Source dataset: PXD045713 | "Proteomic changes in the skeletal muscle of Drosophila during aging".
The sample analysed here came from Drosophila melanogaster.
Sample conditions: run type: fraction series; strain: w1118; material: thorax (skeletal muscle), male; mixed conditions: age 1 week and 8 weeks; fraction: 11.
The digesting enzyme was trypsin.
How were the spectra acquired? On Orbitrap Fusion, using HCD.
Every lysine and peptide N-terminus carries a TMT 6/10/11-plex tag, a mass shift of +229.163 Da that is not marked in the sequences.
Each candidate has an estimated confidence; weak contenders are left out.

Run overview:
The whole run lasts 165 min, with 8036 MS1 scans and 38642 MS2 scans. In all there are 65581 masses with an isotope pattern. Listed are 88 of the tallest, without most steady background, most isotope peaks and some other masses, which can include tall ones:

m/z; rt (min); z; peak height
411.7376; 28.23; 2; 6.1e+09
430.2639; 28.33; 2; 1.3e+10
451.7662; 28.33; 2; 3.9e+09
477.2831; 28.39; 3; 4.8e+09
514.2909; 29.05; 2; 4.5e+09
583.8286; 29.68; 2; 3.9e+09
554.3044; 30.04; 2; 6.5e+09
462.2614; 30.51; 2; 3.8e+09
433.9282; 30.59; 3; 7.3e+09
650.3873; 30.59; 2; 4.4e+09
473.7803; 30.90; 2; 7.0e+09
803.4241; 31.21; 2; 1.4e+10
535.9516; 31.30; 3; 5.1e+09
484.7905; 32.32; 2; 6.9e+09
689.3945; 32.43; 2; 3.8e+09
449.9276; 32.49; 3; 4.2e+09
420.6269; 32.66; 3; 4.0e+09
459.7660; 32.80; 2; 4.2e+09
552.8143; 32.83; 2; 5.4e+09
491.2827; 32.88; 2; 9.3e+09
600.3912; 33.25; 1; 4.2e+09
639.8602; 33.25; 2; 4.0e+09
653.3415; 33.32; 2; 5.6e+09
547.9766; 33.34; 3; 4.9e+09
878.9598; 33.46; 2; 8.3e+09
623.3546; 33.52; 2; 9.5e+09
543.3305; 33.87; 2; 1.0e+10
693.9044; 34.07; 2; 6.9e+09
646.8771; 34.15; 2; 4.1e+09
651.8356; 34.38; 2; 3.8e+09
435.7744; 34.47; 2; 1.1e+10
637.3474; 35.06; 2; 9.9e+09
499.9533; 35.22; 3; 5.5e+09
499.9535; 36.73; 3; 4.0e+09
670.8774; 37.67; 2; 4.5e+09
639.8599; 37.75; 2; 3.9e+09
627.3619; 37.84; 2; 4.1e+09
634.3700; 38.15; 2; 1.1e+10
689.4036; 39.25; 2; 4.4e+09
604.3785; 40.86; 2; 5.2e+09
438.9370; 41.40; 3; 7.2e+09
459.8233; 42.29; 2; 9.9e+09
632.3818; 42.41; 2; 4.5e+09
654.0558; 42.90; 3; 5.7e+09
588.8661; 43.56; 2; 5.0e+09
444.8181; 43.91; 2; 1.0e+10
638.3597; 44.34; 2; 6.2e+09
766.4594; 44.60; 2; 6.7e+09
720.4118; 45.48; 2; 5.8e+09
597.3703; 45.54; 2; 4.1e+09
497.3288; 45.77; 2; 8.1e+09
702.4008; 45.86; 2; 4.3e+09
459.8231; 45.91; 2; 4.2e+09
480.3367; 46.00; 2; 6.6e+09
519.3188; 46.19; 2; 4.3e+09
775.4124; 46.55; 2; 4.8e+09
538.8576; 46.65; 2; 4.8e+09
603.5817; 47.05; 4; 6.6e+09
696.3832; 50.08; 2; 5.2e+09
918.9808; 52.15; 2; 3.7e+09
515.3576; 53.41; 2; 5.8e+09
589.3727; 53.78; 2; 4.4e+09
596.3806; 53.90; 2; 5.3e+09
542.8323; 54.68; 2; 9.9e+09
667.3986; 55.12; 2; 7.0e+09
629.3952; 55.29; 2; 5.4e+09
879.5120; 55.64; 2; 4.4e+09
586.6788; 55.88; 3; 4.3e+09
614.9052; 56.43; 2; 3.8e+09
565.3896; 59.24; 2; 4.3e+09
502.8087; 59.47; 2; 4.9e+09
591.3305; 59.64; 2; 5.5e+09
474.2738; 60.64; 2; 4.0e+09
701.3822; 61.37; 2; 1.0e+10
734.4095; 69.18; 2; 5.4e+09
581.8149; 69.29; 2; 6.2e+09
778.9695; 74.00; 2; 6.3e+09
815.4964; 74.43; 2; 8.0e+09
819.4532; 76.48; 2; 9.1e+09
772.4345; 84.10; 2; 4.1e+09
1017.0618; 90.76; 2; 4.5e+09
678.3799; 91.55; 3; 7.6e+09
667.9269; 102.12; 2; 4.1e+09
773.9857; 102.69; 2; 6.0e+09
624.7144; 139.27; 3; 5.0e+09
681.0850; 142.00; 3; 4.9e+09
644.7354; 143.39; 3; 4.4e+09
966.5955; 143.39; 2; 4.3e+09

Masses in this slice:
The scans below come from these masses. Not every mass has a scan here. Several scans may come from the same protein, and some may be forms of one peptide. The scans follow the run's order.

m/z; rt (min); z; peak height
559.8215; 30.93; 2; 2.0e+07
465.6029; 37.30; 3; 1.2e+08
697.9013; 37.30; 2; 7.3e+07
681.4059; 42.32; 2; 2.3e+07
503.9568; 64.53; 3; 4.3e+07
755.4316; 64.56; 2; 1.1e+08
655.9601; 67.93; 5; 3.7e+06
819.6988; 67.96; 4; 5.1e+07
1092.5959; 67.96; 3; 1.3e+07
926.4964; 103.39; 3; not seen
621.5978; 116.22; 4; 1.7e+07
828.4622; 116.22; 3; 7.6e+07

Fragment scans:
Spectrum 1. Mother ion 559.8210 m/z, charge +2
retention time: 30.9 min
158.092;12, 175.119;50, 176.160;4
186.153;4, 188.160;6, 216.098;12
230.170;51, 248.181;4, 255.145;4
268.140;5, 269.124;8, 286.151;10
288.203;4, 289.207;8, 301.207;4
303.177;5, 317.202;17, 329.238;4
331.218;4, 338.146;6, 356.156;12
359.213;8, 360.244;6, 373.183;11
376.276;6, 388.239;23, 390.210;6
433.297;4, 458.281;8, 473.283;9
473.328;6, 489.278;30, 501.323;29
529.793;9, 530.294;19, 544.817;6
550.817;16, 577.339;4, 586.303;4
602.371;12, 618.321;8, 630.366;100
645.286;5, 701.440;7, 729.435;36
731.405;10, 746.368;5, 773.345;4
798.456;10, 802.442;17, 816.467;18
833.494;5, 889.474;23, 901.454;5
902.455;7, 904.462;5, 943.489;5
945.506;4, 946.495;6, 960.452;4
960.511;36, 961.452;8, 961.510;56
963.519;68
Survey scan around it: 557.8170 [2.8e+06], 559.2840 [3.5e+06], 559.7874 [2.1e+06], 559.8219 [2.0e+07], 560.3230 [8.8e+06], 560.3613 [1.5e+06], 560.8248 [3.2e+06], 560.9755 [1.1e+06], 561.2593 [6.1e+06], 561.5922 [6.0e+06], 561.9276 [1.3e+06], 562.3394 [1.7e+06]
Leading candidate: SALEVSQR
Estimated probability: 99%
From: UDP-glucuronosyltransferase (Ugt301D1, Q9VJ81)
Fragment assignments:
b(4)	630.366
cleaved tag	230.170
y(1)	175.119
b(5)	729.435
y(4)	489.278
b(3)	501.323
b(2)	388.239
b(6)	816.467
y(7)	802.442
b(1)	317.202
precursor-H2O++	550.817
y(1)-NH3	158.092
a(4)	602.371
int SQ	216.098
y(3)-NH3	373.183
y(6)	731.405
b(6)-H2O	798.456
y(2)-NH3	286.151
a(1)	289.207
y(5)	618.321
a(5)	701.440
a(3)	473.328
y(3)	390.210
a(2)	360.244
y(2)	303.177

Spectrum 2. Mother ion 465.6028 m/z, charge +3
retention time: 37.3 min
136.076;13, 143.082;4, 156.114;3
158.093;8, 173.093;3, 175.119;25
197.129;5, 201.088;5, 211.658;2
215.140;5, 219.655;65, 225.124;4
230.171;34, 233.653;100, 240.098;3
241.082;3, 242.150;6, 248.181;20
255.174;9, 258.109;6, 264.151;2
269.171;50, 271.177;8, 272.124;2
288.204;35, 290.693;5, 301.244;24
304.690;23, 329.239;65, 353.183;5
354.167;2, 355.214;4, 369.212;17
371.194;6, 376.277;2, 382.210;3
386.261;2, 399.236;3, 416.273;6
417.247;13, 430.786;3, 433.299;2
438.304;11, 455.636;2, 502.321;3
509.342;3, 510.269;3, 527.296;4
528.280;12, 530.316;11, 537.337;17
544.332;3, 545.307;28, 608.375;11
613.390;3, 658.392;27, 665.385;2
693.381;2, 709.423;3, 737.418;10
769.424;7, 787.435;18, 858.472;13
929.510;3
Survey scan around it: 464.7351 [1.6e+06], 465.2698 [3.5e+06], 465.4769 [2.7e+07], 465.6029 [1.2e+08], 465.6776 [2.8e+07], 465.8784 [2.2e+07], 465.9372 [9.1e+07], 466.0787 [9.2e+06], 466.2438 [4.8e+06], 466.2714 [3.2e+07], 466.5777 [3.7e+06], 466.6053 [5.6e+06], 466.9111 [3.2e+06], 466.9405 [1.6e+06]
Leading candidate: VHAAELQELR
Estimated probability: 99%
From: Aluminum tubes, isoform G (alt, Q960Y8)
Fragment assignments:
b(2)++	233.653
b(1)	329.239
b(3)++	269.171
y(2)	288.204
cleaved tag	230.171
y(4)	545.307
y(5)	658.392
y(1)	175.119
a(1)	301.244
b(4)++	304.690
y(6)	787.435
b(3)	537.337
b(5)++	369.212
y(3)	417.247
y(7)	858.472
y(4)-NH3	528.280
b(4)	608.375
a(2)	438.304
b(5)	737.418
y(2)-NH3	271.177
y(1)-NH3	158.093
y(6)-H2O	769.424
int ELQ	371.194
int QE	258.109
int LQ	242.150
int ELQ-H2O	353.183
int AE	201.088
y(4)-H2O	527.296
int AA	143.082
y(8)	929.510
a(5)	709.423
a(3)	509.342
int QE-H2O	240.098
int AE-CO	173.093
y(3)-H2O	399.236
y(4)-H2O++	264.151
int AAE	272.124

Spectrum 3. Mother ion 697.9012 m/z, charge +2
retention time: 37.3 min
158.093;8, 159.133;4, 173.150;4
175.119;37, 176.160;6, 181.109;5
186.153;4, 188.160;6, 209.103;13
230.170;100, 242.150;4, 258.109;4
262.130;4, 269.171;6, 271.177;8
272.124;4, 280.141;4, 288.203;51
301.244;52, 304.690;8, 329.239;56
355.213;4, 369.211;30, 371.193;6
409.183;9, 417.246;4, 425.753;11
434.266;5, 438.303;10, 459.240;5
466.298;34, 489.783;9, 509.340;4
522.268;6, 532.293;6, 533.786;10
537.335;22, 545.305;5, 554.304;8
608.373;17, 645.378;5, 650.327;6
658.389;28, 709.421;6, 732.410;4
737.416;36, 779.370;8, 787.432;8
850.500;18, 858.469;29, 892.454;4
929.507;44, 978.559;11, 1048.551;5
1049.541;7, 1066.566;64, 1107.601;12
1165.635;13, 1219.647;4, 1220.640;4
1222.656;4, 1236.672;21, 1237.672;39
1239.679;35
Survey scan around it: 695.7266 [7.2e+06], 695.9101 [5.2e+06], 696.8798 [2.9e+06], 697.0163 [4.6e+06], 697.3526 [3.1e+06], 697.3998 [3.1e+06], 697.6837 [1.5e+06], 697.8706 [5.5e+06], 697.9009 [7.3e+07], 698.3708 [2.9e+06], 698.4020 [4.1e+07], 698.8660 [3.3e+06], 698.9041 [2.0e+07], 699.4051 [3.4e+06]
Same neutral mass as scan 2, at another charge and at about the same time. Recurring here: that scan's y(1), y(2), y(3), y(4), y(5), y(6), y(7) and y(8).
Leading candidate: VHAAELQELR
Estimated probability: 99%
From: Aluminum tubes, isoform G (alt, Q960Y8)
Fragment assignments:
cleaved tag	230.170
y(9)	1066.566
b(1)	329.239
a(1)	301.244
y(2)	288.203
y(8)	929.507
y(1)	175.119
b(5)	737.416
b(2)	466.298
b(5)++	369.211
y(7)	858.469
y(5)	658.389
b(3)	537.335
b(6)	850.500
b(4)	608.373
int HA	209.103
b(8)	1107.601
b(6)++	425.753
b(7)	978.559
a(2)	438.303
y(9)++	533.786
b(7)++	489.783
int HAAE	409.183
y(2)-NH3	271.177
y(1)-NH3	158.093
y(6)	787.432
b(8)++	554.304
y(9)-NH3	1049.541
a(5)	709.421
int ELQ	371.193
y(4)	545.305
y(9)-H2O	1048.551
int HA-CO	181.109
int QE	258.109
a(3)	509.340
int HAA	280.141
y(3)	417.246
int LQ	242.150
int AAE	272.124

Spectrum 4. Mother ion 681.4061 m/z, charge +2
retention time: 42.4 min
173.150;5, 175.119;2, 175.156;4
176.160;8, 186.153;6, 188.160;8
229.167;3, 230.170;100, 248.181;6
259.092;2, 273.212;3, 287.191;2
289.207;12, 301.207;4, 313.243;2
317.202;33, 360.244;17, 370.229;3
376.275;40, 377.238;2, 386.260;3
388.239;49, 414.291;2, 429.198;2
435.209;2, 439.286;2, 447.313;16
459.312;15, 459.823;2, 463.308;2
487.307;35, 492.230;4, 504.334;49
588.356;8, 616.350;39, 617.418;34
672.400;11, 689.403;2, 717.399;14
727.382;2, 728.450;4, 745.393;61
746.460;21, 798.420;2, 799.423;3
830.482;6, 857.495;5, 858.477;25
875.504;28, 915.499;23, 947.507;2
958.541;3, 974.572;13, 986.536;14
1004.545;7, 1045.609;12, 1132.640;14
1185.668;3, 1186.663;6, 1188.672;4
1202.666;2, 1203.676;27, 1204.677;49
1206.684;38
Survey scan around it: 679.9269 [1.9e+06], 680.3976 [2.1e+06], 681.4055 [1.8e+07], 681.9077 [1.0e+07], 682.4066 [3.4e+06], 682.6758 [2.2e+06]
Leading candidate: SAVEELGAK
Estimated probability: 99%
From: mRNA-capping enzyme (mRNA-cap, Q9VY44)
Fragment assignments:
cleaved tag	230.170
b(5)	745.393
y(3)	504.334
b(2)	388.239
y(1)	376.275
b(4)	616.350
b(3)	487.307
y(4)	617.418
b(1)	317.202
y(6)	875.504
b(6)	858.477
b(7)	915.499
y(5)	746.460
a(2)	360.244
y(2)	447.313
a(3)	459.312
b(8)	986.536
a(5)	717.399
y(7)	974.572
y(8)	1045.609
a(1)	289.207
precursor-H2O++	672.400
a(4)	588.356
a(6)	830.482
y(6)-H2O	857.495
y(5)-H2O	728.450
b(2)-H2O	370.229
a(8)	958.541
b(5)-H2O	727.382
int AVEE	429.198
int EE	259.092

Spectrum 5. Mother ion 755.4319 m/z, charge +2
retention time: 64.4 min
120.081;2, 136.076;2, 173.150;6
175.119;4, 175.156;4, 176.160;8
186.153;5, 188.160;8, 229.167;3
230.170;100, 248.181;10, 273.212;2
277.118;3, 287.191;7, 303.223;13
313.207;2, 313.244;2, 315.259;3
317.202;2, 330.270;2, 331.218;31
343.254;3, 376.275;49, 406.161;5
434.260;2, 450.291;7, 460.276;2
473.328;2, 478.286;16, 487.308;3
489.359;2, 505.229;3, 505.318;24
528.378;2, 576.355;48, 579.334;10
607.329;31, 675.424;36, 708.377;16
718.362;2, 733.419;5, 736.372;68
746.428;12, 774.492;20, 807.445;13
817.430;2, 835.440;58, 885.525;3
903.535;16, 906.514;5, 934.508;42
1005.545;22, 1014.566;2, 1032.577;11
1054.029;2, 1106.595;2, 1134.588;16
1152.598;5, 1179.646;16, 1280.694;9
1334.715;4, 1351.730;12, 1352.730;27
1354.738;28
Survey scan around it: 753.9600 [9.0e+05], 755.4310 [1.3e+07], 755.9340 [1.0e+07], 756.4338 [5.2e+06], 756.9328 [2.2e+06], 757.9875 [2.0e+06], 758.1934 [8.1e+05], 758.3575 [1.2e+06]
Leading candidate: TFEEVVAEK
Estimated probability: 99%
From: Aluminum tubes, isoform G (alt, Q960Y8)
Fragment assignments:
cleaved tag	230.170
b(4)	736.372
b(5)	835.440
y(1)	376.275
y(3)	576.355
b(6)	934.508
y(4)	675.424
b(3)	607.329
b(1)	331.218
y(2)	505.318
b(7)	1005.545
y(5)	774.492
y(8)	1179.646
b(8)	1134.588
y(6)	903.535
a(4)	708.377
b(2)	478.286
a(1)	303.223
a(5)	807.445
precursor-H2O++	746.428
y(7)	1032.577
a(3)	579.334
a(2)	450.291
int FEE	406.161
a(6)	906.514
y(2)-H2O	487.308
int FE	277.118
y(6)-H2O	885.525
int FEEV	505.229
b(2)-H2O	460.276
immonium F	120.081
b(5)-H2O	817.430
a(8)	1106.595
b(4)-H2O	718.362
y(7)-H2O	1014.566

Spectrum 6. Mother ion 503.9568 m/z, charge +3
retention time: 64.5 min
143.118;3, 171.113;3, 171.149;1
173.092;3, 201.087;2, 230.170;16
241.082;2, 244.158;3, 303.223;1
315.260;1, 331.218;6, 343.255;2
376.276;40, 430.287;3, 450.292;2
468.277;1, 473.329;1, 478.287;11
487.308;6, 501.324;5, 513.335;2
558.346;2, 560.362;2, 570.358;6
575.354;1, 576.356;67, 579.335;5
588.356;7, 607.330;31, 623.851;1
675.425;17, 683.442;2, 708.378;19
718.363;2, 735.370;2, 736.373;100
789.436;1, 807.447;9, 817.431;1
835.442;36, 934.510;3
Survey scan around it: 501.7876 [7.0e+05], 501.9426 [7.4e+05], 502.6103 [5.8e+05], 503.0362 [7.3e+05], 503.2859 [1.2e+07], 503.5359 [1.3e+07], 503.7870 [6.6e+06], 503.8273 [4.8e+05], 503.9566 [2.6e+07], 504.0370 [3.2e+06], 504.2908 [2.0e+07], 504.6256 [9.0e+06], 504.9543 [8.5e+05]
Same neutral mass as scan 5, in a different charge state and at about the same time. Shared peaks include that scan's b(2), b(3), b(4), b(5), b(6), y(1), y(3) and y(4).
Leading candidate: TFEEVVAEK
Estimated probability: 99%
From: Aluminum tubes, isoform G (alt, Q960Y8)
Fragment assignments:
b(4)	736.373
y(3)	576.356
y(1)	376.276
b(5)	835.442
b(3)	607.330
a(4)	708.378
y(4)	675.425
cleaved tag	230.170
b(2)	478.287
a(5)	807.447
b(1)	331.218
y(2)-H2O	487.308
a(3)	579.335
int VA-CO	143.118
y(2)-H2O++	244.158
int AE-CO	173.092
int VA	171.113
b(6)	934.510
y(3)-H2O	558.346
int AE	201.087
a(2)	450.292
b(4)-H2O	718.363
b(5)-H2O	817.431
a(1)	303.223

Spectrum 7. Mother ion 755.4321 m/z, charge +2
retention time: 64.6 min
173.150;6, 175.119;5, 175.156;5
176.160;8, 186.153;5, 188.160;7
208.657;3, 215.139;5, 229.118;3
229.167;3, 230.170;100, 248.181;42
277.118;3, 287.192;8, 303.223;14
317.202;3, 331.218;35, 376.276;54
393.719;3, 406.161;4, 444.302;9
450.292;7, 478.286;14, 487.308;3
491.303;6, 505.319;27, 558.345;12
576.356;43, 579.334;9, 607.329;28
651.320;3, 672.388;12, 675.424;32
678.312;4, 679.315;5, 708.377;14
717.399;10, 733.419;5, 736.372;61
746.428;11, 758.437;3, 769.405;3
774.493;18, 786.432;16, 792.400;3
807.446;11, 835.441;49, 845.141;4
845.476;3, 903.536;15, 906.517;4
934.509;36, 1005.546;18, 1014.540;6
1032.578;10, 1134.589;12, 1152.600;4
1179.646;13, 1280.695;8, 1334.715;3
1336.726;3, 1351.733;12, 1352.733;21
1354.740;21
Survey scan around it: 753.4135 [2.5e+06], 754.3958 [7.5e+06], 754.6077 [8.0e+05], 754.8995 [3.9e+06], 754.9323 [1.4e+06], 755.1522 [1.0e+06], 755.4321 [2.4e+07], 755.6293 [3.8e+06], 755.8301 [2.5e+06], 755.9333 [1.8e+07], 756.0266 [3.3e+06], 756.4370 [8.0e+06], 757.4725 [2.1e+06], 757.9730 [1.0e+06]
The same precursor as scan 5 and at about the same time. Recurring here: scan 5's y(1), y(2), y(3), y(4), y(5), y(6), y(7) and y(8).
Leading candidate: TFEEVVAEK
Estimated probability: 99%
From: Aluminum tubes, isoform G (alt, Q960Y8)
Fragment assignments:
cleaved tag	230.170
b(4)	736.372
y(1)	376.276
b(5)	835.441
y(3)	576.356
b(6)	934.509
b(1)	331.218
y(4)	675.424
b(3)	607.329
y(2)	505.319
b(7)	1005.546
y(5)	774.493
y(6)	903.536
a(1)	303.223
b(2)	478.286
a(4)	708.377
y(8)	1179.646
b(8)	1134.589
y(3)-H2O	558.345
a(5)	807.446
precursor-H2O++	746.428
y(7)	1032.578
a(3)	579.334
a(2)	450.292
int FEE	406.161
a(6)	906.517
int FE	277.118
int EV	229.118
y(2)-H2O	487.308

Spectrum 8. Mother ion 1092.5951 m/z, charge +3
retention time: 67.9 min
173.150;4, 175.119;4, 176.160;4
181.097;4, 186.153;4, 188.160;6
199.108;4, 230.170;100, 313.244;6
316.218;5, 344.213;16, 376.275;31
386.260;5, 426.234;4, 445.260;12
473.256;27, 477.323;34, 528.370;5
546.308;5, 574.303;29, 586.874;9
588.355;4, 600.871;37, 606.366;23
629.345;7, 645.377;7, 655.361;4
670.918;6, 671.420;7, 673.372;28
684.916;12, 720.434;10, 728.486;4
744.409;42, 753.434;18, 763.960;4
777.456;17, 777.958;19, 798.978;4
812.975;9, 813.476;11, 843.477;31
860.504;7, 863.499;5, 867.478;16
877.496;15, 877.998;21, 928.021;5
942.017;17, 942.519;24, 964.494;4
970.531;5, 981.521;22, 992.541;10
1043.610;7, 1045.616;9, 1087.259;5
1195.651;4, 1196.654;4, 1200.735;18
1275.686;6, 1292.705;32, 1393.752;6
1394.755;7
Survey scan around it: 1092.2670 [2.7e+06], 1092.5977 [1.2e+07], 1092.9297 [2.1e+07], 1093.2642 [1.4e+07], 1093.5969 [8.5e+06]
Leading candidate: NETVAVKPAANAEETPTLNNFETK
Estimated probability: 99%
From: Aluminum tubes, isoform G (alt, Q960Y8)
Fragment assignments:
cleaved tag	230.170
b(5)	744.409
b(7)++	600.871
y(2)	477.323
y(9)	1292.705
b(6)	843.477
y(1)	376.275
b(3)	574.303
b(4)	673.372
b(2)	473.256
b(14)++ isotope	942.519
y(3)	606.366
y(6)	981.521
b(13)++ isotope	877.998
b(11)++ isotope	777.958
b(7)	1200.735
y(4)	753.434
b(14)++	942.017
b(11)++	777.456
b(1)	344.213
y(5)	867.478
b(13)++	877.496
b(9)++	684.916
a(2)	445.260
b(12)++ isotope	813.476
b(15)++	992.541
b(10)++	720.434
b(12)++	812.975
y(10) isotope	1394.755
a(4)	645.377
y(10)	1393.752
y(9)-NH3	1275.686
int AVK	528.370
a(1)	316.218
a(3)	546.308
int TP	199.108
y(8) isotope	1196.654
y(8)	1195.651
y(6)-NH3	964.494
b(4)-H2O	655.361
y(3)-H2O	588.355
int TP-H2O	181.097
int PTLN	426.234

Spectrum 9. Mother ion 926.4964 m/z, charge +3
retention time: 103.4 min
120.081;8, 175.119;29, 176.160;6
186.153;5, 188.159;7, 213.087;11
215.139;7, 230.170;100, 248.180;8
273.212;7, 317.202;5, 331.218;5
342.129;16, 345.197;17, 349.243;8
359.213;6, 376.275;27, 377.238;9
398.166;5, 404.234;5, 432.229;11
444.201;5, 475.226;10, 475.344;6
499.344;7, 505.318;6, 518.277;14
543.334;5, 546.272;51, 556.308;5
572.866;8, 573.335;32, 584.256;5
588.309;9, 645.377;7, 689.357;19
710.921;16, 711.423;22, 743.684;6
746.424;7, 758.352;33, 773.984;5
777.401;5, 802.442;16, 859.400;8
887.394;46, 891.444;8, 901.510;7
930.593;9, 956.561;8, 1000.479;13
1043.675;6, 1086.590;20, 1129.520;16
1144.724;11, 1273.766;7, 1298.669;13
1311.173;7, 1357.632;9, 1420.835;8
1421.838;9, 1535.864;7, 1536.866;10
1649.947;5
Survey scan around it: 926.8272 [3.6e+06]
Leading candidate: DSNPDEIEIDFETLKPSTLR
Estimated probability: 99%
From: Homeotic protein female sterile (fs(1)h, P13709)
Fragment assignments:
cleaved tag	230.170
b(3)	546.272
b(6)	887.394
b(5)	758.352
y(5)	573.335
y(1)	175.119
y(10)++ isotope	711.423
b(1)	345.197
int PDE	342.129
y(10)++	710.921
b(8)	1129.520
a(3)	518.277
b(7)	1000.479
b(2)	432.229
int PD	213.087
y(8)	1144.724
y(11) isotope	1536.866
b(10)	1357.632
y(10) isotope	1421.838
y(6)	930.593
y(10)	1420.835
a(6)	859.400
y(8)++	572.866
immonium F	120.081
y(11)	1535.864
y(9)	1273.766
int TL	215.139
y(7)	1043.675
a(1)	317.202
int PDEIE	584.256
a(2)	404.234
y(5)-NH3	556.308

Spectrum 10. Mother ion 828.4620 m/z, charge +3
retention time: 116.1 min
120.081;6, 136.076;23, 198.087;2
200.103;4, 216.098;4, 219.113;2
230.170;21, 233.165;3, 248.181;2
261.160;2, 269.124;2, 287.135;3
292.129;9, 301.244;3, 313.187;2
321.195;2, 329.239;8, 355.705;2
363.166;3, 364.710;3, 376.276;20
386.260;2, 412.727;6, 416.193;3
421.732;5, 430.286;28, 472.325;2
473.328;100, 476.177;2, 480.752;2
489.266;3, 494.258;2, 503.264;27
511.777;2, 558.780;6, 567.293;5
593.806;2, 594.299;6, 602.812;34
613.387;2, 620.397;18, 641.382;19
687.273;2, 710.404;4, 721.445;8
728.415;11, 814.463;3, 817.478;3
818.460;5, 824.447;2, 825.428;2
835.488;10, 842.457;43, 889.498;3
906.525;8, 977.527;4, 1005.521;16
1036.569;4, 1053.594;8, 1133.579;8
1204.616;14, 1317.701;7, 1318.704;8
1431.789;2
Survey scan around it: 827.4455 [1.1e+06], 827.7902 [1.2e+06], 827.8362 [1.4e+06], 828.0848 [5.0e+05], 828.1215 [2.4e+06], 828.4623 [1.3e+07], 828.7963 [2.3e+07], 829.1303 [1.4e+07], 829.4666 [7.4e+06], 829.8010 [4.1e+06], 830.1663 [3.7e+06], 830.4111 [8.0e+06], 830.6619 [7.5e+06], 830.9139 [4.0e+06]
Leading candidate: VTPNSNYQALIFANTFPK
Estimated probability: 99%
From: Contactin (Cont, Q9VN14)
Fragment assignments:
y(2)	473.328
b(6)	842.457
b(2)	430.286
immonium Y	136.076
cleaved tag	230.170
y(1)	376.276
b(4)	641.382
y(3)	620.397
b(7)	1005.521
b(9)	1204.616
b(5)	728.415
y(5)	835.488
int YQ	292.129
b(8)	1133.579
y(6)	906.525
y(4)	721.445
b(10) isotope	1318.704
y(7)	1053.594
b(1)	329.239
b(10)	1317.701
immonium F	120.081
y(5)-NH3	818.460
y(7)-NH3	1036.569
a(7)	977.527
int QA	200.103
int NT	216.098
b(5)-H2O	710.404
a(6)	814.463
int YQA	363.166
y(6)-NH3	889.498
int IF-CO	233.165
y(5)-H2O	817.478
int ANT	287.135
a(1)	301.244
b(6)-NH3	825.428
int QAL	313.187
int NT-H2O	198.087
int IF	261.160
b(6)-H2O	824.447
int ANT-H2O	269.124
a(4)	613.387
int FA	219.113

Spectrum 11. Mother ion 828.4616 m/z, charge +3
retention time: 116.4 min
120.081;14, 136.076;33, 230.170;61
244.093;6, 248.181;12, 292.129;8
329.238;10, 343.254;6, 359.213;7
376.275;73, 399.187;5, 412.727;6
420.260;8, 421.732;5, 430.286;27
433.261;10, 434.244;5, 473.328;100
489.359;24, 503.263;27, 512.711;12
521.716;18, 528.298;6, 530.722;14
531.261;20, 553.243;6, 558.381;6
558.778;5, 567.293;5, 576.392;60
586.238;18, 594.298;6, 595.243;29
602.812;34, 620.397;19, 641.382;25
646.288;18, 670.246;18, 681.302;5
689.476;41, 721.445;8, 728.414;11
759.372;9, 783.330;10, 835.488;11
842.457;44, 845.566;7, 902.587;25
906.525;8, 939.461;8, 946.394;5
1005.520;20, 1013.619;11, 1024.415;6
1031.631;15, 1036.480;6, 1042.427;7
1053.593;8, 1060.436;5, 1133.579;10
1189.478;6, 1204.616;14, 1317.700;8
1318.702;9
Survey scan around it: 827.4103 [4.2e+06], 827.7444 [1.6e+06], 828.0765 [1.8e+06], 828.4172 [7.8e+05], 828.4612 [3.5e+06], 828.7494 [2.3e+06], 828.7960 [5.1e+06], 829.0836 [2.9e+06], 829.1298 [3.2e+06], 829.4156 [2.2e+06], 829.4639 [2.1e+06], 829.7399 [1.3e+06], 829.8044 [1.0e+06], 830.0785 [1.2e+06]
The same precursor as scan 10 and at about the same time. The peaks in common include scan 10's b(10), y(1), y(2), y(3), y(4), y(5), y(6) and y(7).
Leading candidate: VTPNSNYQALIFANTFPK
Estimated probability: 99%
From: Contactin (Cont, Q9VN14)
Fragment assignments:
y(2)	473.328
y(1)	376.275
cleaved tag	230.170
b(6)	842.457
immonium Y	136.076
b(2)	430.286
b(4)	641.382
b(7)	1005.520
y(3)	620.397
immonium F	120.081
b(9)	1204.616
b(5)	728.414
y(5)	835.488
b(1)	329.238
b(8)	1133.579
b(10) isotope	1318.702
int YQ	292.129
b(10)	1317.700
y(6)	906.525
y(4)	721.445
y(7)	1053.593

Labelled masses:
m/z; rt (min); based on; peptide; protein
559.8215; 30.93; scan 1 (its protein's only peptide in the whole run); SALEVSQR; Ugt301D1 (rests on one peptide)
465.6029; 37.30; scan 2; VHAAELQELR; alt
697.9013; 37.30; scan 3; VHAAELQELR; alt
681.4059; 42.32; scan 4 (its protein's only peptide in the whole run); SAVEELGAK; mRNA-cap (rests on one peptide)
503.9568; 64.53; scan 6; TFEEVVAEK; alt
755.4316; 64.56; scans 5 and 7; TFEEVVAEK; alt
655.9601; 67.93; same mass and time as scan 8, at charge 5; NETVAVKPAANAEETPTLNNFETK; alt
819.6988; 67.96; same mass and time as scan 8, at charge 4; NETVAVKPAANAEETPTLNNFETK; alt
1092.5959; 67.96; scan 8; NETVAVKPAANAEETPTLNNFETK; alt
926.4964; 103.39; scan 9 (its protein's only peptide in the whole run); DSNPDEIEIDFETLKPSTLR; fs(1)h (rests on one peptide)
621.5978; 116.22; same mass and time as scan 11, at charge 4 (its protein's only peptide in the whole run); VTPNSNYQALIFANTFPK; Cont (rests on one peptide)
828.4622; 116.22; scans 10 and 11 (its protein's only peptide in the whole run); VTPNSNYQALIFANTFPK; Cont (rests on one peptide)

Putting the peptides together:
- Scans 2, 3, 5, 6, 7 and 8: 3 peptides of Aluminum tubes, isoform G (alt, Q960Y8). These scans cover residues 31-39, 165-188 and 534-543 of its 874 residues.